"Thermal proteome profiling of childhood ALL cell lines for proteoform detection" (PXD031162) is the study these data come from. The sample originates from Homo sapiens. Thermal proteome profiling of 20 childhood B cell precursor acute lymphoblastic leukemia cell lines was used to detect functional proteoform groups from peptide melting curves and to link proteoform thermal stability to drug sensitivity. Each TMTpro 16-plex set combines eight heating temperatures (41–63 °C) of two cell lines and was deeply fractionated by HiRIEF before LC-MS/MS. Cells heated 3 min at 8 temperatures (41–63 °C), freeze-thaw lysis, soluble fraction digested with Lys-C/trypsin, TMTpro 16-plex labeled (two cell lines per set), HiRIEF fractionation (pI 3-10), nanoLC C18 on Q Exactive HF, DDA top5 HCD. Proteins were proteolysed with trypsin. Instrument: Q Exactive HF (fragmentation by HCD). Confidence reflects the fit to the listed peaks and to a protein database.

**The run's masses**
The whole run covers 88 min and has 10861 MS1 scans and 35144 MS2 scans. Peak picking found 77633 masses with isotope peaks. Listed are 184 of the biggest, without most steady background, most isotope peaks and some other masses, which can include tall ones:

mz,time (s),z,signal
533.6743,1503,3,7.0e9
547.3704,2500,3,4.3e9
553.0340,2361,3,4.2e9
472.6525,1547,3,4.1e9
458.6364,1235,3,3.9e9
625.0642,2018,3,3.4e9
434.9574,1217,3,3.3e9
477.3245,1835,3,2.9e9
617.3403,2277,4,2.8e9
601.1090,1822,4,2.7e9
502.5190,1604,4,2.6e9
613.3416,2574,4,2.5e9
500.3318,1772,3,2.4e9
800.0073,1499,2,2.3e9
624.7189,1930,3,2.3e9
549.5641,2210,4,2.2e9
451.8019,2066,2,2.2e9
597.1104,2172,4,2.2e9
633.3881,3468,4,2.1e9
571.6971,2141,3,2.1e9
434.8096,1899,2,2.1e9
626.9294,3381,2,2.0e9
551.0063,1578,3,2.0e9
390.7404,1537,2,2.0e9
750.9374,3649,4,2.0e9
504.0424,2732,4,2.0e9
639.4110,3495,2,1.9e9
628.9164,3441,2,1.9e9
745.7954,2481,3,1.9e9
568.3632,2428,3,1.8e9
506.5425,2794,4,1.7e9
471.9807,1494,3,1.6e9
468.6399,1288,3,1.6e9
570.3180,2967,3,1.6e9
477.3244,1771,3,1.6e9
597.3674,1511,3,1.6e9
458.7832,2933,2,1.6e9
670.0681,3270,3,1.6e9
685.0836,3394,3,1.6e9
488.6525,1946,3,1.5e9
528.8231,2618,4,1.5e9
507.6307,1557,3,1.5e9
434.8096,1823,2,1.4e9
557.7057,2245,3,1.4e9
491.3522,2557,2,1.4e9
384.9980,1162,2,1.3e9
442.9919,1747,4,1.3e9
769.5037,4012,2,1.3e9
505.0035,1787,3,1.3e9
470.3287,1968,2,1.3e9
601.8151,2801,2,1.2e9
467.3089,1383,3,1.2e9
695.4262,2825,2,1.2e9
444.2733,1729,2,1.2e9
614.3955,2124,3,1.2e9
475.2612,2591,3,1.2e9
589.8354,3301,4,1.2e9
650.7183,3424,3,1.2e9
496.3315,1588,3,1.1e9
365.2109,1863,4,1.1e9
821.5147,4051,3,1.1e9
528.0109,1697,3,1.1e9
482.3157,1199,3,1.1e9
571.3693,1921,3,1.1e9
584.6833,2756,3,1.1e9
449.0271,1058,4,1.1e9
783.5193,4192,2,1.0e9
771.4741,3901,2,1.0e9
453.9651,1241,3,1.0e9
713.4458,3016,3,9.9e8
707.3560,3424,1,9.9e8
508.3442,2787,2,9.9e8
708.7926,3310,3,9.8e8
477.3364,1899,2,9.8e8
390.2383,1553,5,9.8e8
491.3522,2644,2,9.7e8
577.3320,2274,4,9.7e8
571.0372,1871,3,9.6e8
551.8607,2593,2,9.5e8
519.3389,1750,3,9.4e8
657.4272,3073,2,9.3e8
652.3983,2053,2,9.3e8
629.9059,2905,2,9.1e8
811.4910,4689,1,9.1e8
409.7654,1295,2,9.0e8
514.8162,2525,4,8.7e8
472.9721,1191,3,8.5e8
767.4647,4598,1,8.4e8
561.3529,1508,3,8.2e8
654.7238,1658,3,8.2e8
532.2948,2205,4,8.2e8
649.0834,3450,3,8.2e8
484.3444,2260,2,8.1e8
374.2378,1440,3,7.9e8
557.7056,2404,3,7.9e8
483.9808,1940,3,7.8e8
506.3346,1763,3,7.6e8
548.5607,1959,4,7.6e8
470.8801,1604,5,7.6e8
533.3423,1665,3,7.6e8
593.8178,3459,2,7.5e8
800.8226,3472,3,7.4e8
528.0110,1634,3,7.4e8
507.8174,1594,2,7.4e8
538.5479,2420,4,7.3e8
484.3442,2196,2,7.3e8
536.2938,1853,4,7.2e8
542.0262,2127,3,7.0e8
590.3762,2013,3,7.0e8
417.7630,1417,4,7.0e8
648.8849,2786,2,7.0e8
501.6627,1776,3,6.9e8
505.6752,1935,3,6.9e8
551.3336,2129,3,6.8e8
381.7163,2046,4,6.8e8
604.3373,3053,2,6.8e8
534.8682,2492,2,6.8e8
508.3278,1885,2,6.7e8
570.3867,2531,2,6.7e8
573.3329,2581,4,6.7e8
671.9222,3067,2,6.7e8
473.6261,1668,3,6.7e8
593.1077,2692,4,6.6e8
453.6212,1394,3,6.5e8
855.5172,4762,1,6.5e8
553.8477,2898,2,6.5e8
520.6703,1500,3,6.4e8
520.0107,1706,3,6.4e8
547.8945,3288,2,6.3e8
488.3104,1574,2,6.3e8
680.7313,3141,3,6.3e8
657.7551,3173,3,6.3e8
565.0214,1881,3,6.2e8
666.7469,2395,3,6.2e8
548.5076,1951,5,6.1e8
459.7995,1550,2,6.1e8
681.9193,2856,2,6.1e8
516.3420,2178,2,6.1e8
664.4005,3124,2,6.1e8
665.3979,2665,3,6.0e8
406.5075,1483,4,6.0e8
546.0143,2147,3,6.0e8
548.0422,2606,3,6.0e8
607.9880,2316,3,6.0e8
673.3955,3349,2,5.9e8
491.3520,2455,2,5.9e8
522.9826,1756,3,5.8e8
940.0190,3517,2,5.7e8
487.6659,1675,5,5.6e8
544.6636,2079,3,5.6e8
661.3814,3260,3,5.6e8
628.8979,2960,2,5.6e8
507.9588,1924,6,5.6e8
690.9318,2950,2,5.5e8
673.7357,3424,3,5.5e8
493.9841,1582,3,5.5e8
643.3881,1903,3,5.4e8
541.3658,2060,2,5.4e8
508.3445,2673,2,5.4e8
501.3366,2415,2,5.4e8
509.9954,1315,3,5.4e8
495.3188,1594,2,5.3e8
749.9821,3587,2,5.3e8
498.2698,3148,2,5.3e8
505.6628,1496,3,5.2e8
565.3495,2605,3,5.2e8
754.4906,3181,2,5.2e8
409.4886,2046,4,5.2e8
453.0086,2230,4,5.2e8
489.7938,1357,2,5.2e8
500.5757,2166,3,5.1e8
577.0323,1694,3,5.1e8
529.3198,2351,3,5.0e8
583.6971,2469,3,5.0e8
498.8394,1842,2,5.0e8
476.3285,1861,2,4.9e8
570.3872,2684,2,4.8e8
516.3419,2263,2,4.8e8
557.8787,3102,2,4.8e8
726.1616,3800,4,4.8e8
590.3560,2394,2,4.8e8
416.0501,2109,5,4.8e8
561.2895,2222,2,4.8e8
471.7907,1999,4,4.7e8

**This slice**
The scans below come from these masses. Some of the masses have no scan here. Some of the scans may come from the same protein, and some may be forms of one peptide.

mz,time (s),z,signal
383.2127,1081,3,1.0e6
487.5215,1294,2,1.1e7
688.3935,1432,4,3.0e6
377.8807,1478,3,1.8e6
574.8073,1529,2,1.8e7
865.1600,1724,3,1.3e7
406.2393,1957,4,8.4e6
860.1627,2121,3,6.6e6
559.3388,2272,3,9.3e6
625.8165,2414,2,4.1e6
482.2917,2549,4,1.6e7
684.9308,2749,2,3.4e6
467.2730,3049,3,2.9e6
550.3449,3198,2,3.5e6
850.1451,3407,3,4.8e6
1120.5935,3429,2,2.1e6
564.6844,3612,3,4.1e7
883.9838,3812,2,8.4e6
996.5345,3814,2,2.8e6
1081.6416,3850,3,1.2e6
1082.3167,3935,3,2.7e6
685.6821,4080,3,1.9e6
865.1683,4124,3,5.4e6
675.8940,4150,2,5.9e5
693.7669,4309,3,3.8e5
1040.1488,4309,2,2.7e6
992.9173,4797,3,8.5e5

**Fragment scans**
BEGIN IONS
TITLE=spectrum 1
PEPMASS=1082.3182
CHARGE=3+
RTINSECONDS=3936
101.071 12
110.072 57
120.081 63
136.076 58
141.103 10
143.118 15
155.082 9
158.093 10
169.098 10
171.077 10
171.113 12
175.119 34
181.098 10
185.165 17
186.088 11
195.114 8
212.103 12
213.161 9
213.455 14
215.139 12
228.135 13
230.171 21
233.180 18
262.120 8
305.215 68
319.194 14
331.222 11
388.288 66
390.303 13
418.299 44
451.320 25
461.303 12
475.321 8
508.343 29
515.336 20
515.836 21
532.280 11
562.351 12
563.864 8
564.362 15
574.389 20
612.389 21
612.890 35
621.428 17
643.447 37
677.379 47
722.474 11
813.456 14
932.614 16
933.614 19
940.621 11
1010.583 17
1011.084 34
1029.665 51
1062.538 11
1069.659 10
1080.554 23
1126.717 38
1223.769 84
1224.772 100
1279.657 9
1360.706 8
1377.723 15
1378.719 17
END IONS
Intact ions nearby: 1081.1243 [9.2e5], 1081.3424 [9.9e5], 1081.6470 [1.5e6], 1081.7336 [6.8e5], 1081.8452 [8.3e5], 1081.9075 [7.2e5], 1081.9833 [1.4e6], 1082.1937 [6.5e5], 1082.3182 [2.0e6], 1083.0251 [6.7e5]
Marked peaks: 451.320 -> y1 +K(tmtpro); 508.343 -> y2 +G; 621.428 -> y3 +L; 722.474 -> y4 +T; 932.614 -> y6 +PL; 1029.665 -> y7 +P; 515.336 -> y7^2; 1126.717 -> y8 +P; 563.864 -> y8^2; 1223.769 -> y9 +P; 612.389 -> y9^2; 933.614 -> y12^2 +PLK(tmtpro); 418.299 -> b1 +(tmtpro)-I; 475.321 -> b2 +G; 562.351 -> b3 +S; 677.379 -> b4 +N(deam); 1080.554 -> b8; 1377.723 -> b11 +PTV; 1010.583 -> b14^2 +PLK(tmtpro); 1062.538 -> b8-H2O; 390.303 -> a1; 643.447 -> internal PLK(tmtpro); 940.621 -> internal PTVPLK(tmtpro); 305.215 -> intact tag; 515.836 -> y7^2 13C; 564.362 -> y8^2 13C; 612.890 -> y9^2 13C; 1011.084 -> b14^2 13C; 1224.772 -> y9 13C; 1378.719 -> b11 13C
ID: (tmtpro)-IGSN(deam)NSTTPTVPLK(tmtpro)PPPPLTLGK(tmtpro) as its M+2 isotope, probability 90%
Source protein: Integrator complex subunit 12 (INTS12, Q96CB8)

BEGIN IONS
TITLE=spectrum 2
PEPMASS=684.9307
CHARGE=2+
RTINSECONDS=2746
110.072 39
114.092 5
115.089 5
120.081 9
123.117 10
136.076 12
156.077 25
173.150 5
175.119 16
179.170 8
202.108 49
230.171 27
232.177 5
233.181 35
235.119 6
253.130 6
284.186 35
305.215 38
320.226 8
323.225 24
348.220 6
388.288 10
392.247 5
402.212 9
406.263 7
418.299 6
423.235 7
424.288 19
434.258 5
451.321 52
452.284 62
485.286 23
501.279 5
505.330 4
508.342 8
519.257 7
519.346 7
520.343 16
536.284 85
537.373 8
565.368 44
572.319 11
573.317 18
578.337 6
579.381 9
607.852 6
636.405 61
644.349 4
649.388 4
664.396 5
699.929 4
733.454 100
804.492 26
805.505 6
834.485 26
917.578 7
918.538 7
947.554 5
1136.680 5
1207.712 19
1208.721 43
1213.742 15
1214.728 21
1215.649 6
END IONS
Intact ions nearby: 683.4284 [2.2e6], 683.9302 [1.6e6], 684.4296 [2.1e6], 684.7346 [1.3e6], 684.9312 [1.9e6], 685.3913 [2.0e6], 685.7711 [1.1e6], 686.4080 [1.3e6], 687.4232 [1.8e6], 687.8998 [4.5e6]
Marked peaks: 451.321 -> y1 +K(tmtpro); 579.381 -> y2 +Q; 804.492 -> y5 +APG; 917.578 -> y6 +I; 452.284 -> b1 +(tmtpro)-F; 565.368 -> b2 +I; 636.405 -> b3 +A; 733.454 -> b4 +P; 918.538 -> b6 +GQ; 424.288 -> a1; 537.373 -> a2; 120.081 -> immonium F; 305.215 -> intact tag
ID: (tmtpro)-FIAPGQK(tmtpro), probability 99%
Source protein: Asparaginyl-tRNA synthetase (NARS2, Q96I59)

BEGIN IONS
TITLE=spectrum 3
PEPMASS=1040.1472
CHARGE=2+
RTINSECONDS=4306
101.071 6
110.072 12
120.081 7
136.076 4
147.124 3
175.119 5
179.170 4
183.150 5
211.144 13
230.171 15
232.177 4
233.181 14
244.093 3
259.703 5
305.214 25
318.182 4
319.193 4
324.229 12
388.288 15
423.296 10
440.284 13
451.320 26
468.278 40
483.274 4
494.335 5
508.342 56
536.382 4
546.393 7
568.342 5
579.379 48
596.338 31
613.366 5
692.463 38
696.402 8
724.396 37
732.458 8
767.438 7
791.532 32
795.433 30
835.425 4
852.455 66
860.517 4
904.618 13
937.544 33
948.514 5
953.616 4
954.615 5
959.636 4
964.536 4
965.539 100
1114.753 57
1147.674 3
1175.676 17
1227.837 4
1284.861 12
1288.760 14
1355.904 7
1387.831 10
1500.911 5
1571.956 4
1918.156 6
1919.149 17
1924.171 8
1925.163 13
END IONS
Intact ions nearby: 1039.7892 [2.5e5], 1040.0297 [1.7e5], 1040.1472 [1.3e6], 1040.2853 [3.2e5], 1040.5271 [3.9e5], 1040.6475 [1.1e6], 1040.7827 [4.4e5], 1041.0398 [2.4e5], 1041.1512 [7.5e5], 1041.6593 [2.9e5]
Marked peaks: 451.320 -> y1 +K(tmtpro); 508.342 -> y2 +G; 579.379 -> y3 +A; 692.463 -> y4 +L; 791.532 -> y5 +V; 904.618 -> y6 +I; 1114.753 -> y8 +PL; 1227.837 -> y9 +L; 1284.861 -> y10 +G; 1355.904 -> y11 +A; 468.278 -> b1 +(tmtpro)-Y; 596.338 -> b2 +Q; 724.396 -> b3 +Q; 795.433 -> b4 +A; 852.455 -> b5 +G; 965.539 -> b6 +L; 1175.676 -> b8 +PL; 1288.760 -> b9 +I; 1387.831 -> b10 +V; 1500.911 -> b11 +L; 1571.956 -> b12 +A; 835.425 -> b5-NH3; 948.514 -> b6-NH3; 440.284 -> a1; 568.342 -> a2; 696.402 -> a3; 767.438 -> a4; 937.544 -> a6; 1147.674 -> a8; 183.150 -> internal LP-CO; 211.144 -> internal LP; 324.229 -> internal LPL; 423.296 -> internal PLIV; 536.382 -> internal PLIVL; 101.071 -> immonium Q; 136.076 -> immonium Y; 305.214 -> intact tag
ID: (tmtpro)-YQQAGLPLIVLAGK(tmtpro), probability 99%
Source protein: Cytoplasmic aconitate hydratase (ACO1, P21399)

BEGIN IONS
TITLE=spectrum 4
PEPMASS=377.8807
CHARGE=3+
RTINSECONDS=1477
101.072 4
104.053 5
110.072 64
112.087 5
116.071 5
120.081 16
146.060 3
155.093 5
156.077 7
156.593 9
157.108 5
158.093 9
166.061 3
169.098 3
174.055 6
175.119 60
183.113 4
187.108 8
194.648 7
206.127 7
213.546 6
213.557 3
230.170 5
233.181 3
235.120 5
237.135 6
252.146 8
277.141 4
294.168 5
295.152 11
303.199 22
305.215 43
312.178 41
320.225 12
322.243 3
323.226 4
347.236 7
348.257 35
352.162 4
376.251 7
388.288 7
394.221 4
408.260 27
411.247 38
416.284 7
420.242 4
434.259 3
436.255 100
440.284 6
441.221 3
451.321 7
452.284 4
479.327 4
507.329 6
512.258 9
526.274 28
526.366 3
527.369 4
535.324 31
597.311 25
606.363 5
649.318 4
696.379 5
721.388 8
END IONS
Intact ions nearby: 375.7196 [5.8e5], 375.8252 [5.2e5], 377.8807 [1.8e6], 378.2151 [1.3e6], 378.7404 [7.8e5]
Marked peaks: 175.119 -> y1 +R; 312.178 -> y2 +H; 156.593 -> y2^2; 411.247 -> y3 +V; 206.127 -> y3^2; 526.274 -> y4 +D; 597.311 -> y5 +A; 696.379 -> y6 +V; 436.255 -> b1 +(tmtpro)-M; 535.324 -> b2 +V; 606.363 -> b3 +A; 721.388 -> b4 +D; 157.108 -> y1-H2O; 158.093 -> y1-NH3; 294.168 -> y2-H2O; 295.152 -> y2-NH3; 394.221 -> y3-NH3; 408.260 -> a1; 507.329 -> a2; 237.135 -> internal VH; 352.162 -> internal DVH; 104.053 -> immonium M; 110.072 -> immonium H; 112.087 -> immonium R-NH3; 305.215 -> intact tag
ID: (tmtpro)-MVADVHR, probability 99%
Source protein: Fructose-1,6-bisphosphatase 1 (FBP1, P09467) (or a close relative)

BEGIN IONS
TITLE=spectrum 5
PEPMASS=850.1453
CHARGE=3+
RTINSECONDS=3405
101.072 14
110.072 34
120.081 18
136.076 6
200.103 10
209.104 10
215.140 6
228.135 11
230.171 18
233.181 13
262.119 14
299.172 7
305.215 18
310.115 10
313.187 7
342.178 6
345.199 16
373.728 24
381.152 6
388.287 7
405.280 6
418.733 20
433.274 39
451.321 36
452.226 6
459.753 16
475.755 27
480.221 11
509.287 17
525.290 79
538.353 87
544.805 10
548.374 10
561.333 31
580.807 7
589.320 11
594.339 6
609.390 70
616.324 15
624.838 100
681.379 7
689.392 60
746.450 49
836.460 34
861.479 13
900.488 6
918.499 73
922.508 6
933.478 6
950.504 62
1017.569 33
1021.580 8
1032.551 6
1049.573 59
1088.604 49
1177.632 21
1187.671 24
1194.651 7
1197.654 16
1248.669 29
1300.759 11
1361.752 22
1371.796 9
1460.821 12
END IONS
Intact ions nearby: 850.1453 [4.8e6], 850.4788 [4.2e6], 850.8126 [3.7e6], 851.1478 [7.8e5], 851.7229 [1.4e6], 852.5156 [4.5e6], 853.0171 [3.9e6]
Marked peaks: 451.321 -> y1 +K(tmtpro); 538.353 -> y2 +S; 609.390 -> y3 +A; 746.450 -> y4 +H; 373.728 -> y4^2; 861.479 -> y5 +D; 918.499 -> y6 +G; 459.753 -> y6^2; 1017.569 -> y7 +V; 509.287 -> y7^2; 1088.604 -> y8 +A; 544.805 -> y8^2; 1187.671 -> y9 +V; 594.339 -> y9^2; 1300.759 -> y10 +L; 1371.796 -> y11 +A; 433.274 -> b1 +(tmtpro)-Q; 561.333 -> b2 +Q; 689.392 -> b3 +Q; 836.460 -> b4 +F; 950.504 -> b5 +N; 1049.573 -> b6 +V; 1177.632 -> b7 +Q; 1248.669 -> b8 +A; 1361.752 -> b9 +L; 1460.821 -> b10 +V; 900.488 -> y6-H2O; 933.478 -> b5-NH3; 1032.551 -> b6-NH3; 405.280 -> a1; 922.508 -> a5; 1021.580 -> a6; 200.103 -> internal QA; 209.104 -> internal HA; 228.135 -> internal VQ; 262.119 -> internal FN; 299.172 -> internal VQA; 310.115 -> internal GDH; 313.187 -> internal QAL; 342.178 -> internal NVQ; 381.152 -> internal GDHA; 101.072 -> immonium Q; 110.072 -> immonium H; 120.081 -> immonium F; 305.215 -> intact tag
ID: (tmtpro)-QQQFNVQALVAVGDHASK(tmtpro), probability 99%
Source protein: Aspartate--tRNA ligase, cytoplasmic (DARS1, P14868)

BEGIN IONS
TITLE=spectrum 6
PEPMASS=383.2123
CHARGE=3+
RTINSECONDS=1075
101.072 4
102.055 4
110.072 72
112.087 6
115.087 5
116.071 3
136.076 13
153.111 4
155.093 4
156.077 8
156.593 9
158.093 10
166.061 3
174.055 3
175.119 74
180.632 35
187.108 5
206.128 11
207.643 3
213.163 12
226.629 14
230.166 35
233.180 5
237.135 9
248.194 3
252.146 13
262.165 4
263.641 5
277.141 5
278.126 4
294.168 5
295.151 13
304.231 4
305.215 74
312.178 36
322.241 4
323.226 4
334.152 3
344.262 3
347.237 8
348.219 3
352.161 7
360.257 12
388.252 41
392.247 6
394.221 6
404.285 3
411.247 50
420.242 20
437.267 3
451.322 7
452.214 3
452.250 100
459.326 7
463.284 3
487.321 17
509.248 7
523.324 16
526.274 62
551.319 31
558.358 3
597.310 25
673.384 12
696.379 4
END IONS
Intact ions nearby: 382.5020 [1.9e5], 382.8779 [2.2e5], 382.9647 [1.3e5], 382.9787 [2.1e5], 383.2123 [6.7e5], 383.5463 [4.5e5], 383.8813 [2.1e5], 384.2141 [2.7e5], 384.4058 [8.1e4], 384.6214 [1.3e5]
Compared with scan 4, this peptide measures about 15.99 Da heavier. Shared peaks include scan 4's y1, y2, y2^2, y3, y3^2, y4, y5 and y6. Moved by the same mass: that scan's b1 to 452.250, b2 to 551.319.
Marked peaks: 175.119 -> y1 +R; 312.178 -> y2 +H; 156.593 -> y2^2; 411.247 -> y3 +V; 206.128 -> y3^2; 526.274 -> y4 +D; 263.641 -> y4^2; 597.310 -> y5 +A; 696.379 -> y6 +V; 452.250 -> b1 +(tmtpro)-M(ox); 551.319 -> b2 +V; 158.093 -> y1-NH3; 294.168 -> y2-H2O; 295.151 -> y2-NH3; 394.221 -> y3-NH3; 509.248 -> y4-NH3; 487.321 -> b2-CH4SO; 558.358 -> b3-CH4SO; 673.384 -> b4-CH4SO; 523.324 -> a2; 237.135 -> internal VH; 352.161 -> internal DVH; 110.072 -> immonium H; 112.087 -> immonium R-NH3; 305.215 -> intact tag
ID: (tmtpro)-M(ox)VADVHR, probability 99%
Source protein: Fructose-1,6-bisphosphatase 1 (FBP1, P09467) (or a close relative)

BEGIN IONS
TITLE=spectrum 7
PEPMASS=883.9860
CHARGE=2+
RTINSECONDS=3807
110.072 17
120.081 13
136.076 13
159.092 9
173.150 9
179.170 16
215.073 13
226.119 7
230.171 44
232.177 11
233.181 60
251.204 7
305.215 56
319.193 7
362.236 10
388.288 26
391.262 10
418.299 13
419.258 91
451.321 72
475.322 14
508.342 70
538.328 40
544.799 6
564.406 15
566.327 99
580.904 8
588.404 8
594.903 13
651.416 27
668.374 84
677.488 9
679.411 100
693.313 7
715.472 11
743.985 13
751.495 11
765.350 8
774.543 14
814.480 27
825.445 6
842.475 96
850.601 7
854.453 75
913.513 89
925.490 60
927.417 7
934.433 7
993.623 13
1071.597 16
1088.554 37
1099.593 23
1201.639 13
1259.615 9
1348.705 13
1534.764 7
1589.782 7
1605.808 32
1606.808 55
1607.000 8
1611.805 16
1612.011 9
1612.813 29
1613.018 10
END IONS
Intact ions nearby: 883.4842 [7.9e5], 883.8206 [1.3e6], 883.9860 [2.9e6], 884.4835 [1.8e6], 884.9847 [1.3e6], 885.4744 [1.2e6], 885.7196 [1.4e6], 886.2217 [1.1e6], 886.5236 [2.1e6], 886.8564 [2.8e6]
Marked peaks: 451.321 -> y1 +K(tmtpro); 508.342 -> y2 +G; 668.374 -> y3 +C(cam); 854.453 -> y4 +W; 925.490 -> y5 +A; 1088.554 -> y6 +Y; 1201.639 -> y7 +L; 1348.705 -> y8 +F; 419.258 -> b1 +(tmtpro)-N; 566.327 -> b2 +F; 679.411 -> b3 +L; 842.475 -> b4 +Y; 913.513 -> b5 +A; 1099.593 -> b6 +W; 1259.615 -> b7 +C(cam); 825.445 -> b4-NH3; 391.262 -> a1; 538.328 -> a2; 651.416 -> a3; 814.480 -> a4; 1071.597 -> a6; 120.081 -> immonium F; 136.076 -> immonium Y; 159.092 -> immonium W; 305.215 -> intact tag
ID: (tmtpro)-NFLYAWC(cam)GK(tmtpro), probability 99%
Source protein: ATP-dependent RNA helicase A (DHX9, Q08211)

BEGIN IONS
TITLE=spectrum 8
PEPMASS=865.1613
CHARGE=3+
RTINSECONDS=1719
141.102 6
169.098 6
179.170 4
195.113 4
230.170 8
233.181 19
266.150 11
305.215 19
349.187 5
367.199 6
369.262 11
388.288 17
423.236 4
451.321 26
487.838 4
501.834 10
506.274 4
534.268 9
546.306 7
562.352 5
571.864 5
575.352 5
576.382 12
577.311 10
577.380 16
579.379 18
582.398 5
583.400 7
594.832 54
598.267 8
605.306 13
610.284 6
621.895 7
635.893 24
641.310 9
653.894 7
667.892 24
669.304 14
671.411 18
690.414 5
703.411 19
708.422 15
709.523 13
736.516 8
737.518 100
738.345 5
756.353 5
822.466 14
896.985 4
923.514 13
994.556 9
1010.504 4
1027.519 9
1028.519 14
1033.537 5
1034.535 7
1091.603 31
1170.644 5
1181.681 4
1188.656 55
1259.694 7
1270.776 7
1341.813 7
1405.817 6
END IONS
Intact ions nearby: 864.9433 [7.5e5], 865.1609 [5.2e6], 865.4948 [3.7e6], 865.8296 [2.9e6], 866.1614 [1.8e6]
Marked peaks: 451.321 -> y1 +K(tmtpro); 579.379 -> y2 +Q; 708.422 -> y3 +E; 822.466 -> y4 +N; 923.514 -> y5 +T; 994.556 -> y6 +A; 1091.603 -> y7 +P; 546.306 -> y7^2; 1188.656 -> y8 +P; 594.832 -> y8^2; 1259.694 -> y9 +A; 737.518 -> b1 +(tmtpro)-K(tmtpro); 369.262 -> b1^2; 501.834 -> b4^2 +PPA; 575.352 -> b5^2 +M(ox); 667.892 -> b7^2 +GQ; 1405.817 -> b8 +A; 703.411 -> b8^2; 562.352 -> y2-NH3; 690.414 -> y3-H2O; 1170.644 -> y8-H2O; 1270.776 -> b7-CH4SO; 1341.813 -> b8-CH4SO; 709.523 -> a1; 141.102 -> internal PA-CO; 169.098 -> internal PA; 195.113 -> internal PP; 266.150 -> internal PPA; 367.199 -> internal PPAT; 598.267 -> internal PPAM(ox)GQ; 610.284 -> internal PPATNE; 305.215 -> intact tag
ID: (tmtpro)-K(tmtpro)PPAM(ox)GQAPPATNEQK(tmtpro), probability 99%
Source protein: Serine/threonine-protein kinase tousled-like 2 (TLK2, Q86UE8)

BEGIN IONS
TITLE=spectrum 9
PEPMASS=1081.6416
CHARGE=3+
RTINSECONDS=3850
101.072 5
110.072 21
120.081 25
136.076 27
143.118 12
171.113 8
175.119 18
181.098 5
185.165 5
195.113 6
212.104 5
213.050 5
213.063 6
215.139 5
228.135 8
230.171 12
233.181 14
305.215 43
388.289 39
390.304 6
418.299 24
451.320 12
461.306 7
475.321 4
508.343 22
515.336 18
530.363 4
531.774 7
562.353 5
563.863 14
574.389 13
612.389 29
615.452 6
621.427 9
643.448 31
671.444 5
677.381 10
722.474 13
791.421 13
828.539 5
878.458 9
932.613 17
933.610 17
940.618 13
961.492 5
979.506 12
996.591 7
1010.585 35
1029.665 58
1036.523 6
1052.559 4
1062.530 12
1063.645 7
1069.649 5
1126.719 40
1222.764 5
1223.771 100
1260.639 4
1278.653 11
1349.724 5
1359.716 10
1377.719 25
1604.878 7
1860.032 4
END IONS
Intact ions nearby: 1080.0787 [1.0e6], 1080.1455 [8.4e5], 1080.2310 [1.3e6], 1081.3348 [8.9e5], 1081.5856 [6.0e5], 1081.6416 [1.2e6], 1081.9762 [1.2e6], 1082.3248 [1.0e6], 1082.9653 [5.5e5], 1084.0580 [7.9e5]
Marked peaks: 451.320 -> y1 +K(tmtpro); 508.343 -> y2 +G; 621.427 -> y3 +L; 722.474 -> y4 +T; 932.613 -> y6 +PL; 1029.665 -> y7 +P; 515.336 -> y7^2; 1126.719 -> y8 +P; 563.863 -> y8^2; 1223.771 -> y9 +P; 612.389 -> y9^2; 828.539 -> y10^2 +K(tmtpro); 933.610 -> y12^2 +PL; 418.299 -> b1 +(tmtpro)-I; 475.321 -> b2 +G; 562.353 -> b3 +S; 677.381 -> b4 +N(deam); 791.421 -> b5 +N; 878.458 -> b6 +S; 979.506 -> b7 +T; 1278.653 -> b10 +TPT; 1377.719 -> b11 +V; 1010.585 -> b14^2 +PLK(tmtpro); 961.492 -> b7-H2O; 1260.639 -> b10-H2O; 1359.716 -> b11-H2O; 390.304 -> a1; 1349.724 -> a11; 143.118 -> internal LG-CO; 171.113 -> internal LG; 195.113 -> internal PP; 215.139 -> internal LT; 530.363 -> internal K(tmtpro)P; 643.448 -> internal PLK(tmtpro); 940.618 -> internal PTVPLK(tmtpro); 305.215 -> intact tag
ID: (tmtpro)-IGSN(deam)NSTTPTVPLK(tmtpro)PPPPLTLGK(tmtpro), probability 90% or (tmtpro)-IGSNN(deam)STTPTVPLK(tmtpro)PPPPLTLGK(tmtpro), probability 5%
Source protein: Integrator complex subunit 12 (INTS12, Q96CB8)

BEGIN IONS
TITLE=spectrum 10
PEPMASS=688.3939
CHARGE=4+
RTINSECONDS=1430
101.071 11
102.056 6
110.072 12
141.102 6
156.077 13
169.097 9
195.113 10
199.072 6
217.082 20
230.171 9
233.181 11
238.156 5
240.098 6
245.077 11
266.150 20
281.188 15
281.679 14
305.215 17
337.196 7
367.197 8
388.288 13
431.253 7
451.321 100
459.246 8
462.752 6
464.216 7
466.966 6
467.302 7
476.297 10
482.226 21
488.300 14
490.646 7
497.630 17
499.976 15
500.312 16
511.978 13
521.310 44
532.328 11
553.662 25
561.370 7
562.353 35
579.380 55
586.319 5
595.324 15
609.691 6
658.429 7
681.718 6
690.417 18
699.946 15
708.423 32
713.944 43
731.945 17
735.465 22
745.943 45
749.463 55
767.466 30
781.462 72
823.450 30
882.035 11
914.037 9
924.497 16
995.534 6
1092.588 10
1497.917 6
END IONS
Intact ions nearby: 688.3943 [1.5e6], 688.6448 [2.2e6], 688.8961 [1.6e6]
Against scan 8, this peptide measures about 157.08 Da heavier. The peaks in common include scan 8's y1, y2 and y3.
Marked peaks: 451.321 -> y1 +K(tmtpro); 579.380 -> y2 +Q; 708.423 -> y3 +E; 823.450 -> y4 +N(deam); 924.497 -> y5 +T; 462.752 -> y5^2; 995.534 -> y6 +A; 1092.588 -> y7 +P; 595.324 -> y8^2 +P; 745.943 -> b8^2; 497.630 -> b8^3; 781.462 -> b9^2 +A; 521.310 -> b9^3; 553.662 -> b10^3 +P; 914.037 -> b12^2 +PA; 609.691 -> b12^3; 681.718 -> b14^3 +TN(deam); 561.370 -> y2-H2O; 562.353 -> y2-NH3; 281.679 -> y2-NH3^2; 690.417 -> y3-H2O; 586.319 -> y8-H2O^2; 1497.917 -> b9-CH4SO; 141.102 -> internal PA-CO; 169.097 -> internal PA; 195.113 -> internal PP; 199.072 -> internal TN(deam)-H2O; 217.082 -> internal TN(deam); 245.077 -> internal N(deam)E; 266.150 -> internal PPA; 367.197 -> internal PPAT; 482.226 -> internal PPATN(deam); 101.071 -> immonium Q; 102.056 -> immonium E; 305.215 -> intact tag
ID: (tmtpro)-RK(tmtpro)PPAM(ox)GQAPPATN(deam)EQK(tmtpro), probability 99%
Source protein: Serine/threonine-protein kinase tousled-like 2 (TLK2, Q86UE8)

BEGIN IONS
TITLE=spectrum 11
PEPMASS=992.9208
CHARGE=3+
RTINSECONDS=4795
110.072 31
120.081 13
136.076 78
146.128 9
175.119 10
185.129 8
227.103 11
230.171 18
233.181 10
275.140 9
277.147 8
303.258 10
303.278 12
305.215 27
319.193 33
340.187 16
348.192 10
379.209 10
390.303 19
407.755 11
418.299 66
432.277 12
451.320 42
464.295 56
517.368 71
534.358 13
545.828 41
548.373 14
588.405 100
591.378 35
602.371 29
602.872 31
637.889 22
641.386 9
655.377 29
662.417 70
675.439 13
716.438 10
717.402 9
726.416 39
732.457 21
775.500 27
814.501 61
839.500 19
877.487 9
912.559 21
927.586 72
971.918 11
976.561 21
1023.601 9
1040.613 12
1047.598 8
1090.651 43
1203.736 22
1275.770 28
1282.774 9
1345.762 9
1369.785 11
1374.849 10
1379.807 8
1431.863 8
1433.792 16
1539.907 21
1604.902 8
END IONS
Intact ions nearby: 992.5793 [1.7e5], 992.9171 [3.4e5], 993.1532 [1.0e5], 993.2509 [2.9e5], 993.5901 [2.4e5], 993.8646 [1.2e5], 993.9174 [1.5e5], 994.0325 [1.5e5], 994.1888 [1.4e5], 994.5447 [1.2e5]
Marked peaks: 451.320 -> y1 +K(tmtpro); 655.377 -> y3 +GM(ox); 726.416 -> y4 +A; 839.500 -> y5 +L; 976.561 -> y6 +H; 1345.762 -> y10; 418.299 -> b1 +(tmtpro)-I; 517.368 -> b2 +V; 588.405 -> b3 +A; 814.501 -> b5 +PE; 927.586 -> b6 +L; 1090.651 -> b7 +Y; 1203.736 -> b8 +I; 534.358 -> y2-CH4SO; 591.378 -> y3-CH4SO; 662.417 -> y4-CH4SO; 775.500 -> y5-CH4SO; 912.559 -> y6-CH4SO; 1040.613 -> y7-CH4SO; 390.303 -> a1; 185.129 -> internal IA; 227.103 -> internal PE; 340.187 -> internal PEL; 348.192 -> internal YIA; 379.209 -> internal IQH; 110.072 -> immonium H; 136.076 -> immonium Y; 305.215 -> intact tag
ID: (tmtpro)-IVAPELYIAVGISGAIQHLAGM(ox)K(tmtpro) as its M+1 isotope, probability 98%
Source protein: Electron transfer flavoprotein subunit alpha, mitochondrial (ETFA, P13804)

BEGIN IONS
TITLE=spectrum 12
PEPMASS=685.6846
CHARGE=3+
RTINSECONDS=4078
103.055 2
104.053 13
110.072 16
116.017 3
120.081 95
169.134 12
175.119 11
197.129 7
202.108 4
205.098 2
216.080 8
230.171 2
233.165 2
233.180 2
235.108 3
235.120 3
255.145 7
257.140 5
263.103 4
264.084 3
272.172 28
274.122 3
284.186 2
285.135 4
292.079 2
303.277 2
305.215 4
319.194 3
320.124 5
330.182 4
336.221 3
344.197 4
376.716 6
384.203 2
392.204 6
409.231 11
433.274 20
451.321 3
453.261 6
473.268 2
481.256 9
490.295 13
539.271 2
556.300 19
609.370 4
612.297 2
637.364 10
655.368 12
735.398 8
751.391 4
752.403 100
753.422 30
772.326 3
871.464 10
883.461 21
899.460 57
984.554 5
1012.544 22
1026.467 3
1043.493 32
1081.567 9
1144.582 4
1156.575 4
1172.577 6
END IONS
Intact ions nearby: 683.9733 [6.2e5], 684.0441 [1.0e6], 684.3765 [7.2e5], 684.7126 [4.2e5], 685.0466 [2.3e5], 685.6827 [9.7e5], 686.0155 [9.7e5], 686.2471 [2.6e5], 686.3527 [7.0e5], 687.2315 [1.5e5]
Marked peaks: 175.119 -> y1 +R; 272.172 -> y2 +P; 409.231 -> y3 +H; 556.300 -> y4 +F; 655.368 -> y5 +V; 376.716 -> y6^2 +P; 883.461 -> y7 +M; 1043.493 -> y8 +C(cam); 1156.575 -> y9 +L; 433.274 -> b1 +(tmtpro)-Q; 490.295 -> b2 +G; 637.364 -> b3 +F; 899.460 -> b5 +DF; 1012.544 -> b6 +L; 1172.577 -> b7 +C(cam); 255.145 -> y2-NH3; 392.204 -> y3-NH3; 539.271 -> y4-NH3; 735.398 -> y6-NH3; 1026.467 -> y8-NH3; 473.268 -> b2-NH3; 609.370 -> a3; 871.464 -> a5; 984.554 -> a6; 1144.582 -> a7; 169.134 -> internal PV-CO; 197.129 -> internal PV; 205.098 -> internal GF; 235.108 -> internal FD-CO; 235.120 -> internal HP; 257.140 -> internal FH-CO; 263.103 -> internal FD; 264.084 -> internal C(cam)M-CO; 274.122 -> internal LC(cam); 285.135 -> internal FH; 292.079 -> internal C(cam)M; 320.124 -> internal GFD; 344.197 -> internal PVF; 384.203 -> internal VFH; 481.256 -> internal PVFH; 104.053 -> immonium M; 110.072 -> immonium H; 120.081 -> immonium F; 305.215 -> intact tag
ID: (tmtpro)-QGFDFLC(cam)MPVFHPR, probability 99%
Source protein: Protein arginine N-methyltransferase 5 (PRMT5, O14744)

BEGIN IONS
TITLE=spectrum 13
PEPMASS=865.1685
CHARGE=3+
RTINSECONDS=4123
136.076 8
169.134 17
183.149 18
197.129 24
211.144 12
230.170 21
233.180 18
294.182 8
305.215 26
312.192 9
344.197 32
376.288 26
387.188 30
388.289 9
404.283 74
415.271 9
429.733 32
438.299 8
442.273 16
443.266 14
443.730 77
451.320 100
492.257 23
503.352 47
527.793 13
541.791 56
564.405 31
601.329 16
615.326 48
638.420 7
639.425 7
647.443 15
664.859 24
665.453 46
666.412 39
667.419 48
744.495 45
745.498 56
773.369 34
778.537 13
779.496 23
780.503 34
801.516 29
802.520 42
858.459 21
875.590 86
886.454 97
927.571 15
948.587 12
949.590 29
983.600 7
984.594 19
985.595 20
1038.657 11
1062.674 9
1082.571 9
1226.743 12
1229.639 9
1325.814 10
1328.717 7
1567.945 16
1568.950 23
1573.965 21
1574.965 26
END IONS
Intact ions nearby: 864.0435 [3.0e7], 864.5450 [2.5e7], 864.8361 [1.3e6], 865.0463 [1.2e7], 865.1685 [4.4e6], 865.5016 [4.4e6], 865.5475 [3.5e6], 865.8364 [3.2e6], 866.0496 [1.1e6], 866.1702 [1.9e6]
Marked peaks: 451.320 -> y1 +K(tmtpro); 564.405 -> y2 +L; 665.453 -> y3 +T; 778.537 -> y4 +L; 875.590 -> y5 +P; 438.299 -> y5^2; 1038.657 -> y6 +Y; 442.273 -> b1 +(tmtpro)-H; 773.369 -> b4 +C(cam)GN; 387.188 -> b4^2; 886.454 -> b5 +I; 443.730 -> b5^2; 492.257 -> b6^2 +P; 1082.571 -> b7 +V; 541.791 -> b7^2; 1229.639 -> b8 +F; 615.326 -> b8^2; 1328.717 -> b9 +V; 664.859 -> b9^2; 647.443 -> y3-H2O; 858.459 -> a5; 169.134 -> internal PV-CO; 183.149 -> internal IP-CO; 197.129 -> internal PV; 211.144 -> internal IP; 294.182 -> internal PLT-H2O; 312.192 -> internal PLT; 344.197 -> internal PVF; 443.266 -> internal PVFV; 136.076 -> immonium Y; 305.215 -> intact tag
ID: (tmtpro)-HC(cam)GNIPVFVINYPLTLK(tmtpro), probability 99%
Source protein: Asparaginyl-tRNA synthetase (NARS2, Q96I59)

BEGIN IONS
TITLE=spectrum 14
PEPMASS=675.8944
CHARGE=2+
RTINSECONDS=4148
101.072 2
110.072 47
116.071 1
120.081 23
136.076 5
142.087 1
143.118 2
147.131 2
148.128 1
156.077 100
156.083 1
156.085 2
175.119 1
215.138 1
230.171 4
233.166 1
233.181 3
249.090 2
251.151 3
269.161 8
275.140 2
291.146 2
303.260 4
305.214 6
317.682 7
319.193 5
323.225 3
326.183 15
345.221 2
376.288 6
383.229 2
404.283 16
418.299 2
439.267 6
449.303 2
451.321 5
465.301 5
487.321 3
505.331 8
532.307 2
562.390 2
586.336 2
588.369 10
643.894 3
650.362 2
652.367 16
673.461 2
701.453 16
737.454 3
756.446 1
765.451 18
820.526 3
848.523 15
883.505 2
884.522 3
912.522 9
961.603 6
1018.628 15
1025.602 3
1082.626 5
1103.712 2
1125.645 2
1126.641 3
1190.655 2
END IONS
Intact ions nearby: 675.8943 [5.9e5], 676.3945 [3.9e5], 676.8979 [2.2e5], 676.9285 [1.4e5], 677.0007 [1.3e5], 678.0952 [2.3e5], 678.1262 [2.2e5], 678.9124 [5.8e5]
Marked peaks: 156.077 -> y1 +H; 269.161 -> y2 +L; 326.183 -> y3 +G; 439.267 -> y4 +L; 586.336 -> y5 +F; 404.283 -> b1 +(tmtpro)-V; 505.331 -> b2 +T; 652.367 -> b3 +M(ox); 765.451 -> b4 +L; 912.522 -> b5 +F; 1025.602 -> b6 +L; 1082.626 -> b7 +G; 251.151 -> y2-H2O; 883.505 -> y8-CH4SO; 487.321 -> b2-H2O; 588.369 -> b3-CH4SO; 701.453 -> b4-CH4SO; 848.523 -> b5-CH4SO; 961.603 -> b6-CH4SO; 1018.628 -> b7-CH4SO; 376.288 -> a1; 737.454 -> a4; 884.522 -> a5; 643.894 -> prec-CH4SO^2; 249.090 -> internal TM(ox); 110.072 -> immonium H; 120.081 -> immonium F; 305.214 -> intact tag
ID: (tmtpro)-VTM(ox)LFLGLH, probability 99%
Source protein: Aspartate--tRNA ligase, cytoplasmic (DARS1, P14868)

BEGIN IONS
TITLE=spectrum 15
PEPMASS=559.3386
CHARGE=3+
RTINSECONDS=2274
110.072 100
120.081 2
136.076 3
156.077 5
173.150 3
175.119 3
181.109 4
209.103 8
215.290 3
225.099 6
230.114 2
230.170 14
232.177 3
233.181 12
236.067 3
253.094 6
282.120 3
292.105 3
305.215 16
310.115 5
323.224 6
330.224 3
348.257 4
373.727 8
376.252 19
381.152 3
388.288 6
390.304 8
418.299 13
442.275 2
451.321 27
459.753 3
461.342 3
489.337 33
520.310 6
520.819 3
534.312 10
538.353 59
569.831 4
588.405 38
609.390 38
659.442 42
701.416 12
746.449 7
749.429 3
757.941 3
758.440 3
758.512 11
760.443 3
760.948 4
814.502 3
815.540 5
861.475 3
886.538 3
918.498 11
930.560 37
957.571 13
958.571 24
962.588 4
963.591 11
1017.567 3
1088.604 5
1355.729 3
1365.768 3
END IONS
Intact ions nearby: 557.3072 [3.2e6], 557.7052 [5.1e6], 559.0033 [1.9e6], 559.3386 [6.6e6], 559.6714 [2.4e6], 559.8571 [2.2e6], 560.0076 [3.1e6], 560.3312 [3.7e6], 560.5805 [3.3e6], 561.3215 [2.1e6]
Against scan 5, the neutral mass is about 872.42 Da lighter. Shared peaks include that scan's y3, y4, y4^2, y5, y6, y6^2, y7 and y8. Moved by the same mass: that scan's b8 to 376.252 (b1 here), b9 to 489.337 (b2 here), b10 to 588.405 (b3 here).
Marked peaks: 451.321 -> y1 +K(tmtpro); 538.353 -> y2 +S; 609.390 -> y3 +A; 746.449 -> y4 +H; 373.727 -> y4^2; 861.475 -> y5 +D; 918.498 -> y6 +G; 459.753 -> y6^2; 1017.567 -> y7 +V; 1088.604 -> y8 +A; 376.252 -> b1 +(tmtpro)-A; 489.337 -> b2 +L; 588.405 -> b3 +V; 659.442 -> b4 +A; 758.512 -> b5 +V; 815.540 -> b6 +G; 930.560 -> b7 +D; 534.312 -> b8^2 +H; 569.831 -> b9^2 +A; 348.257 -> a1; 461.342 -> a2; 181.109 -> internal HA-CO; 209.103 -> internal HA; 225.099 -> internal DH-CO; 253.094 -> internal DH; 310.115 -> internal GDH; 381.152 -> internal GDHA; 110.072 -> immonium H; 305.215 -> intact tag
ID: (tmtpro)-ALVAVGDHASK(tmtpro), probability 99%
Source protein: Aspartate--tRNA ligase, cytoplasmic (DARS1, P14868)

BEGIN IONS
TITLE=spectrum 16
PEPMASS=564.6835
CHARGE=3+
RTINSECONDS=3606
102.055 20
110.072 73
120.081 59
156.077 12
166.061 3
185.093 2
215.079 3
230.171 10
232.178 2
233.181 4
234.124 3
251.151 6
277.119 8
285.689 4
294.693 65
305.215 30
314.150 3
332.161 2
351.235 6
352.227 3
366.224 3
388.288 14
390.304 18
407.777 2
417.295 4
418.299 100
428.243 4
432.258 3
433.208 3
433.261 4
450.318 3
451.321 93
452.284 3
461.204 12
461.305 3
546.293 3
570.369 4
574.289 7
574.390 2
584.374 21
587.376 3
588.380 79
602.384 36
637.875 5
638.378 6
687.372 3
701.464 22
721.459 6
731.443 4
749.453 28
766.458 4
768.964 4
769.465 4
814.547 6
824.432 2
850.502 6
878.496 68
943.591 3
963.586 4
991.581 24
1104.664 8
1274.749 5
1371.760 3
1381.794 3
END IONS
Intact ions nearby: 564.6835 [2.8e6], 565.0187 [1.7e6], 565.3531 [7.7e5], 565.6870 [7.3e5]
Marked peaks: 451.321 -> y1 +K(tmtpro); 588.380 -> y2 +H; 294.693 -> y2^2; 701.464 -> y3 +L; 351.235 -> y3^2; 814.547 -> y4 +L; 407.777 -> y4^2; 943.591 -> y5 +E; 1274.749 -> y8 +PSF; 637.875 -> y8^2; 418.299 -> b1 +(tmtpro)-L; 602.384 -> b3 +PS; 749.453 -> b4 +F; 878.496 -> b5 +E; 991.581 -> b6 +L; 1104.664 -> b7 +L; 570.369 -> y2-H2O; 584.374 -> b3-H2O; 731.443 -> b4-H2O; 390.304 -> a1; 574.390 -> a3; 721.459 -> a4; 850.502 -> a5; 963.586 -> a6; 185.093 -> internal PS; 251.151 -> internal LH; 277.119 -> internal FE; 314.150 -> internal PSF-H2O; 332.161 -> internal PSF; 461.204 -> internal PSFE; 574.289 -> internal PSFEL; 687.372 -> internal PSFELL; 102.055 -> immonium E; 110.072 -> immonium H; 120.081 -> immonium F; 305.215 -> intact tag; 638.378 -> y8^2 13C
ID: (tmtpro)-LPSFELLHK(tmtpro), probability 99%
Source protein: DNA damage-binding protein 1 (DDB1, Q16531)

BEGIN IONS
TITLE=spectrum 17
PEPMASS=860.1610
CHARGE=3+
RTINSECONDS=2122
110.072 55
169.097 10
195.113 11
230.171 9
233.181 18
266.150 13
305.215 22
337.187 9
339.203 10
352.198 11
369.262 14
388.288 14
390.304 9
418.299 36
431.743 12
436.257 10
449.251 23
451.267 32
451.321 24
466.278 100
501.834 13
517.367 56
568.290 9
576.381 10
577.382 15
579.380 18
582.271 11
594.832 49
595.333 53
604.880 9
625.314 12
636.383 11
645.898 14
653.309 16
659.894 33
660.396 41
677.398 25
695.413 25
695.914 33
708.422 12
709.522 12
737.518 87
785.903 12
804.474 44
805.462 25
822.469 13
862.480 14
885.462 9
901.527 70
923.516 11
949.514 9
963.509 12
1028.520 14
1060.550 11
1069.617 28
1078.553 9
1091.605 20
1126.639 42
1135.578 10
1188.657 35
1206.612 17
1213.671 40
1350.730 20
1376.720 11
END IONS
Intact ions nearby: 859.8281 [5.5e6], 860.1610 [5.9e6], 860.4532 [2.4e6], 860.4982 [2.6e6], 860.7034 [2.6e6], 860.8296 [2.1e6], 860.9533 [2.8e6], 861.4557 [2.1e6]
Marked peaks: 451.321 -> y1 +K(tmtpro); 579.380 -> y2 +Q; 708.422 -> y3 +E; 822.469 -> y4 +N; 923.516 -> y5 +T; 1091.605 -> y7 +PA; 1188.657 -> y8 +P; 594.832 -> y8^2; 737.518 -> b1 +(tmtpro)-K(tmtpro); 369.262 -> b1^2; 501.834 -> b4^2 +PPA; 659.894 -> b7^2 +MGQ; 695.413 -> b8^2 +A; 709.522 -> a1; 266.150 -> internal PPA; 337.187 -> internal APPA; 582.271 -> internal PPAMGQ; 305.215 -> intact tag; 595.333 -> y8^2 13C; 660.396 -> b7^2 13C; 695.914 -> b8^2 13C
ID: (tmtpro)-K(tmtpro)PPAMGQAPPATNEQK(tmtpro) as its M+1 isotope, probability 99%
Source protein: Serine/threonine-protein kinase tousled-like 2 (TLK2, Q86UE8)

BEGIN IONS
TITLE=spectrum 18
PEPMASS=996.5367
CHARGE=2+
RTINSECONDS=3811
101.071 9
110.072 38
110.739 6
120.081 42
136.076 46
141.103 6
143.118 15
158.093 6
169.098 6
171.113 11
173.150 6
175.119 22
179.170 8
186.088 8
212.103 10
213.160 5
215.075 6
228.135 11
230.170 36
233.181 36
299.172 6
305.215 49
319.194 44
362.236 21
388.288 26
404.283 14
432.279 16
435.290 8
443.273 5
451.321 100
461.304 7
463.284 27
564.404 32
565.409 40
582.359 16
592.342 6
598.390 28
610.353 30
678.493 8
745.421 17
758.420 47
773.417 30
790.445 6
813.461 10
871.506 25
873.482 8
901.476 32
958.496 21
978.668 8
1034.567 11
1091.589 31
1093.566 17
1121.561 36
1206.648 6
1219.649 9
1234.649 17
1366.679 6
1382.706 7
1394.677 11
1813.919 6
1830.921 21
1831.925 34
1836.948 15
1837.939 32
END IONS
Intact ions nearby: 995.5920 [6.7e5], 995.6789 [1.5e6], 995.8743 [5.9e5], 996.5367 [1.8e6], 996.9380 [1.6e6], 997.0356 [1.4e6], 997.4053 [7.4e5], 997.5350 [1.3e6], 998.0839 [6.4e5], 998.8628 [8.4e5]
Marked peaks: 451.321 -> y1 +K(tmtpro); 598.390 -> y2 +F; 758.420 -> y3 +C(cam); 871.506 -> y4 +L; 1034.567 -> y5 +Y; 1091.589 -> y6 +G; 1219.649 -> y7 +Q; 1382.706 -> y8 +Y; 362.236 -> b1 +(tmtpro)-G; 463.284 -> b2 +T; 610.353 -> b3 +F; 773.417 -> b4 +Y; 901.476 -> b5 +Q; 958.496 -> b6 +G; 1121.561 -> b7 +Y; 1234.649 -> b8 +L; 1394.677 -> b9 +C(cam); 592.342 -> b3-H2O; 435.290 -> a2; 582.359 -> a3; 745.421 -> a4; 873.482 -> a5; 1093.566 -> a7; 1206.648 -> a8; 1366.679 -> a9; 158.093 -> internal QG-CO; 186.088 -> internal QG; 101.071 -> immonium Q; 120.081 -> immonium F; 136.076 -> immonium Y; 305.215 -> intact tag
ID: (tmtpro)-GTFYQGYLC(cam)FK(tmtpro), probability 99%
Source protein: Guanine nucleotide exchange factor VAV3 (VAV3, Q9UKW4)

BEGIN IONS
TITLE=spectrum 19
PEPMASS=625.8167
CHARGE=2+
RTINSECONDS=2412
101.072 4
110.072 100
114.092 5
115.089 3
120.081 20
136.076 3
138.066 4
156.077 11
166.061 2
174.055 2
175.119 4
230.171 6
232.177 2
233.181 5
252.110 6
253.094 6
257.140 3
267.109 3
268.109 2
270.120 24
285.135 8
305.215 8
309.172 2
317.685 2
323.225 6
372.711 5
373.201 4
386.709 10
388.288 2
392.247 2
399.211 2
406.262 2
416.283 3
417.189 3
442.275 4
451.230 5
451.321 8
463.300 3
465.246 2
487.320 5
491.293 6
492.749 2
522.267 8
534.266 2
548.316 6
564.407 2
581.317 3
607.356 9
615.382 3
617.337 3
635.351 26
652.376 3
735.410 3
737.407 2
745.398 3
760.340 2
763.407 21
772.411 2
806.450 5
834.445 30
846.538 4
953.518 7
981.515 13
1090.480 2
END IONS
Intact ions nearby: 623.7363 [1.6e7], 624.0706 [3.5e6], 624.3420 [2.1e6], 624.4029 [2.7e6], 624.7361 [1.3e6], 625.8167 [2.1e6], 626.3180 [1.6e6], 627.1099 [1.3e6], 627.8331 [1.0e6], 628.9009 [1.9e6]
Marked peaks: 270.120 -> y2 +HN; 417.189 -> y3 +F; 760.340 -> y7; 491.293 -> b1 +(tmtpro)-W; 548.316 -> b2 +G; 635.351 -> b3 +S; 763.407 -> b4 +Q; 834.445 -> b5 +A; 981.515 -> b6 +F; 252.110 -> y2-H2O; 253.094 -> y2-NH3; 617.337 -> b3-H2O; 745.398 -> b4-H2O; 463.300 -> a1; 607.356 -> a3; 735.410 -> a4; 806.450 -> a5; 953.518 -> a6; 257.140 -> internal FH-CO; 285.135 -> internal FH; 101.072 -> immonium Q; 110.072 -> immonium H; 120.081 -> immonium F; 305.215 -> intact tag
ID: (tmtpro)-WGSQAFHN, probability 98%
Source protein: Cytoplasmic aconitate hydratase (ACO1, P21399)

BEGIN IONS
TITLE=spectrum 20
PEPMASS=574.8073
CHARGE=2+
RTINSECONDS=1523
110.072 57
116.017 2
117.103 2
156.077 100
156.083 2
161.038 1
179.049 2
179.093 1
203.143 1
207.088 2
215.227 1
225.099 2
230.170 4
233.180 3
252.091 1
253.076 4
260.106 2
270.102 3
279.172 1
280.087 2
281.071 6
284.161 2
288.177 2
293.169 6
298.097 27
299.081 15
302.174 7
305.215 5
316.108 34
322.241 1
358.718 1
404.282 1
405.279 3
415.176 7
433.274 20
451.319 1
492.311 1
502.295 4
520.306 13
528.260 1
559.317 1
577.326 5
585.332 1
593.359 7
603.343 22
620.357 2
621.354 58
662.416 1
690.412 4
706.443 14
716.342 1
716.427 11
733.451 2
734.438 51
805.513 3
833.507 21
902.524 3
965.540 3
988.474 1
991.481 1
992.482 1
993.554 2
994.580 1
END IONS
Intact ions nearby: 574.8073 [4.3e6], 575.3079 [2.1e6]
Marked peaks: 156.077 -> y1 +H; 316.108 -> y2 +C(cam); 415.176 -> y3 +V; 528.260 -> y4 +I; 716.342 -> y6 +ST; 433.274 -> b1 +(tmtpro)-Q; 520.306 -> b2 +S; 621.354 -> b3 +T; 734.438 -> b4 +I; 833.507 -> b5 +V; 298.097 -> y2-H2O; 502.295 -> b2-H2O; 603.343 -> b3-H2O; 716.427 -> b4-H2O; 405.279 -> a1; 492.311 -> a2; 593.359 -> a3; 706.443 -> a4; 805.513 -> a5; 260.106 -> internal VC(cam); 284.161 -> internal STI-H2O; 302.174 -> internal STI; 110.072 -> immonium H; 305.215 -> intact tag
ID: (tmtpro)-QSTIVC(cam)H, probability 99%
Source protein: DNA damage-binding protein 1 (DDB1, Q16531)

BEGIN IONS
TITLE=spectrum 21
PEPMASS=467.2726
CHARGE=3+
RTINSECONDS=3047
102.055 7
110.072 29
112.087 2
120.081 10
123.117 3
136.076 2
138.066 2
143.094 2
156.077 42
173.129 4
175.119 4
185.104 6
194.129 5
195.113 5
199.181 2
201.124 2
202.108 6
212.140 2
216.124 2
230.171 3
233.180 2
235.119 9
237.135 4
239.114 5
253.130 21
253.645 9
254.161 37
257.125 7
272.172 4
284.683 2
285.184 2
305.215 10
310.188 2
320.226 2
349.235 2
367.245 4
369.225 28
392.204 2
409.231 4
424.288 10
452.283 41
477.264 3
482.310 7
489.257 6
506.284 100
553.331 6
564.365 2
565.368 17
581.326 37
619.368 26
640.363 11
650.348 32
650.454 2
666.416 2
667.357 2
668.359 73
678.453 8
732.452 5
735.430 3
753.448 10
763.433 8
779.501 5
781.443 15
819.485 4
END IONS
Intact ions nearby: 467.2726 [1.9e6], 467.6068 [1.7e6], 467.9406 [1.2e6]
Marked peaks: 156.077 -> y1 +H; 253.130 -> y2 +P; 409.231 -> y3 +R; 506.284 -> y4 +P; 253.645 -> y4^2; 619.368 -> y5 +L; 310.188 -> y5^2; 732.452 -> y6 +I; 819.485 -> y7 +S; 452.283 -> b1 +(tmtpro)-F; 581.326 -> b2 +E; 668.359 -> b3 +S; 781.443 -> b4 +I; 138.066 -> y1-H2O; 235.119 -> y2-H2O; 392.204 -> y3-NH3; 489.257 -> y4-NH3; 650.348 -> b3-H2O; 763.433 -> b4-H2O; 424.288 -> a1; 553.331 -> a2; 640.363 -> a3; 753.448 -> a4; 173.129 -> internal SI-CO; 201.124 -> internal SI; 254.161 -> internal PR; 367.245 -> internal LPR; 102.055 -> immonium E; 110.072 -> immonium H; 112.087 -> immonium R-NH3; 120.081 -> immonium F; 305.215 -> intact tag
ID: (tmtpro)-FESILPRPH, probability 99%
Source protein: ATP-dependent RNA helicase A (DHX9, Q08211)

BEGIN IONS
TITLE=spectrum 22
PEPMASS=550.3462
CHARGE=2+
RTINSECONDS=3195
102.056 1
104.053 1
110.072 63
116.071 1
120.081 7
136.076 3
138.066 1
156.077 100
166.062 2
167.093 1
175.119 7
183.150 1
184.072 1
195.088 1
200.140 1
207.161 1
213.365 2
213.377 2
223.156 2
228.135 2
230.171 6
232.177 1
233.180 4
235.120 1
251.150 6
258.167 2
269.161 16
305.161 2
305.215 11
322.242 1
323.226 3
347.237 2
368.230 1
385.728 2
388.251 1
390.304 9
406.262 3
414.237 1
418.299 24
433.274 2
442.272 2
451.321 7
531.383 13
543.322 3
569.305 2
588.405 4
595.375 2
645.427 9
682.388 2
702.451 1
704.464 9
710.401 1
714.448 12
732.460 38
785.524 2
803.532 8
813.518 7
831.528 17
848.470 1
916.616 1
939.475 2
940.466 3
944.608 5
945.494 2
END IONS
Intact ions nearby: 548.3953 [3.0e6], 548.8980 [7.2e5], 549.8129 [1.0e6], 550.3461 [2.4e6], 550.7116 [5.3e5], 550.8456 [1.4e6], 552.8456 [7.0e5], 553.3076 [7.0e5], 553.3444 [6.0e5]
Marked peaks: 156.077 -> y1 +H; 269.161 -> y2 +L; 368.230 -> y3 +V; 228.135 -> y4^2 +S; 569.305 -> y6 +GG; 682.388 -> y7 +L; 418.299 -> b1 +(tmtpro)-I; 531.383 -> b2 +L; 588.405 -> b3 +G; 645.427 -> b4 +G; 732.460 -> b5 +S; 831.528 -> b6 +V; 944.608 -> b7 +L; 138.066 -> y1-H2O; 251.150 -> y2-H2O; 714.448 -> b5-H2O; 813.518 -> b6-H2O; 390.304 -> a1; 704.464 -> a5; 803.532 -> a6; 916.616 -> a7; 110.072 -> immonium H; 305.215 -> intact tag
ID: (tmtpro)-ILGGSVLH, probability 99%
Source protein: Ubiquitin-like protein NEDD8 (NEDD8, Q15843)

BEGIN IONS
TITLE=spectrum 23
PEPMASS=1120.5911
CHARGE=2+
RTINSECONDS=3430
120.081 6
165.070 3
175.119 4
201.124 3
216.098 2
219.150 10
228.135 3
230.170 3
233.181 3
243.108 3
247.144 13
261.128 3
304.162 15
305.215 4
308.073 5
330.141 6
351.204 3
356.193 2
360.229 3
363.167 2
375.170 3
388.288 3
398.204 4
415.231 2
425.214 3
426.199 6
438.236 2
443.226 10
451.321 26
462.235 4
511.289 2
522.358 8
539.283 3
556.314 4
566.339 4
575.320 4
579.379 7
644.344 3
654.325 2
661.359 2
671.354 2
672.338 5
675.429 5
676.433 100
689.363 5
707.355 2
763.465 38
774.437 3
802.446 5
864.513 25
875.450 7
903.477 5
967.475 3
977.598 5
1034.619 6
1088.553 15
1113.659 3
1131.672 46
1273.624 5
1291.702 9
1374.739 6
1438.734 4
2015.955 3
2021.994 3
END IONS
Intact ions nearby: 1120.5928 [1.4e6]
Marked peaks: 451.321 -> y1 +K(tmtpro); 522.358 -> y2 +A; 579.379 -> y3 +G; 676.433 -> y4 +P; 763.465 -> y5 +S; 864.513 -> y6 +T; 977.598 -> y7 +L; 1034.619 -> y8 +G; 1131.672 -> y9 +P; 566.339 -> y9^2; 1291.702 -> y10 +C(cam); 1438.734 -> y11 +M(ox); 247.144 -> b2 +FV; 360.229 -> b3 +L; 575.320 -> b6 +SGA; 689.363 -> b7 +N; 802.446 -> b8 +I; 1113.659 -> y9-H2O; 1374.739 -> y11-CH4SO; 671.354 -> b7-H2O; 672.338 -> b7-NH3; 219.150 -> a2; 201.124 -> internal LS; 216.098 -> internal SGA; 228.135 -> internal NI; 243.108 -> internal GAN; 261.128 -> internal IM(ox); 308.073 -> internal M(ox)C(cam); 330.141 -> internal SGAN; 356.193 -> internal GANI; 375.170 -> internal NIM(ox); 120.081 -> immonium F; 305.215 -> intact tag
ID: FVLSGANIM(ox)C(cam)PGLTSPGAK(tmtpro), probability 99%
Source protein: Malignant T-cell-amplified sequence 1 (MCTS1, Q9ULC4) (or a close relative)

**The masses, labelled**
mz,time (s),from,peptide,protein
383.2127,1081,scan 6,(tmtpro)-M(ox)VADVHR,FBP1 (or a close relative)
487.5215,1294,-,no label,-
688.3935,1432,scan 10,(tmtpro)-RK(tmtpro)PPAM(ox)GQAPPATN(deam)EQK(tmtpro),TLK2
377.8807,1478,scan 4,(tmtpro)-MVADVHR,FBP1 (or a close relative)
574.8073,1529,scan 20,(tmtpro)-QSTIVC(cam)H,DDB1
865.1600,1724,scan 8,(tmtpro)-K(tmtpro)PPAM(ox)GQAPPATNEQK(tmtpro),TLK2
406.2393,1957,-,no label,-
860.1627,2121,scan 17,(tmtpro)-K(tmtpro)PPAMGQAPPATNEQK(tmtpro) as its M+1 isotope,TLK2
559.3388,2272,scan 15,(tmtpro)-ALVAVGDHASK(tmtpro),DARS1
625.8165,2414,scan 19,(tmtpro)-WGSQAFHN,ACO1
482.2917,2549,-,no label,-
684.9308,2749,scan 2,(tmtpro)-FIAPGQK(tmtpro),NARS2
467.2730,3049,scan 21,(tmtpro)-FESILPRPH,DHX9
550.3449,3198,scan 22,(tmtpro)-ILGGSVLH,NEDD8
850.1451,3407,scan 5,(tmtpro)-QQQFNVQALVAVGDHASK(tmtpro),DARS1
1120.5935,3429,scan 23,FVLSGANIM(ox)C(cam)PGLTSPGAK(tmtpro),MCTS1 (or a close relative)
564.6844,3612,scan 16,(tmtpro)-LPSFELLHK(tmtpro),DDB1
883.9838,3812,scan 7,(tmtpro)-NFLYAWC(cam)GK(tmtpro),DHX9
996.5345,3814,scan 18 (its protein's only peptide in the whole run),(tmtpro)-GTFYQGYLC(cam)FK(tmtpro),VAV3 (rests on one peptide)
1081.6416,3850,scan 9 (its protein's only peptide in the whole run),(tmtpro)-IGSN(deam)NSTTPTVPLK(tmtpro)PPPPLTLGK(tmtpro) (site uncertain),INTS12 (rests on one peptide)
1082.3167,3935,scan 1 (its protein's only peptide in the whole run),(tmtpro)-IGSN(deam)NSTTPTVPLK(tmtpro)PPPPLTLGK(tmtpro) as its M+2 isotope,INTS12 (rests on one peptide)
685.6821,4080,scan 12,(tmtpro)-QGFDFLC(cam)MPVFHPR,PRMT5
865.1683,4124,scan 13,(tmtpro)-HC(cam)GNIPVFVINYPLTLK(tmtpro),NARS2
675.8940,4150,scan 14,(tmtpro)-VTM(ox)LFLGLH,DARS1
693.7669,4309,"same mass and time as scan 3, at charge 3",(tmtpro)-YQQAGLPLIVLAGK(tmtpro),ACO1
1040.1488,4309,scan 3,(tmtpro)-YQQAGLPLIVLAGK(tmtpro),ACO1
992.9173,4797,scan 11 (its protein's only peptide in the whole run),(tmtpro)-IVAPELYIAVGISGAIQHLAGM(ox)K(tmtpro) as its M+1 isotope,ETFA (rests on one peptide)

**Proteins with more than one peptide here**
- Scans 2 and 13: 2 peptides of Asparaginyl-tRNA synthetase (NARS2, Q96I59). These scans cover residues 301-307 and 358-374 of its 477 residues.
- Scans 3 and 19: 2 peptides of Cytoplasmic aconitate hydratase (ACO1, P21399). These scans cover residues 159-166 and 759-772 of its 889 residues.
- Scans 5, 14 and 15: 3 peptides of Aspartate--tRNA ligase, cytoplasmic (DARS1, P14868). These scans cover residues 82-99 and 476-484 of its 501 residues.
- Scans 7 and 21: 2 peptides of ATP-dependent RNA helicase A (DHX9, Q08211). These scans cover residues 6-14 and 475-483 of its 1270 residues.
- Scans 8, 10 and 17: 2 peptides of Serine/threonine-protein kinase tousled-like 2 (TLK2, Q86UE8). These scans cover residues 345-361 of its 772 residues.
- Scans 16 and 20: 2 peptides of DNA damage-binding protein 1 (DDB1, Q16531). These scans cover residues 255-261 and 571-579 of its 1140 residues.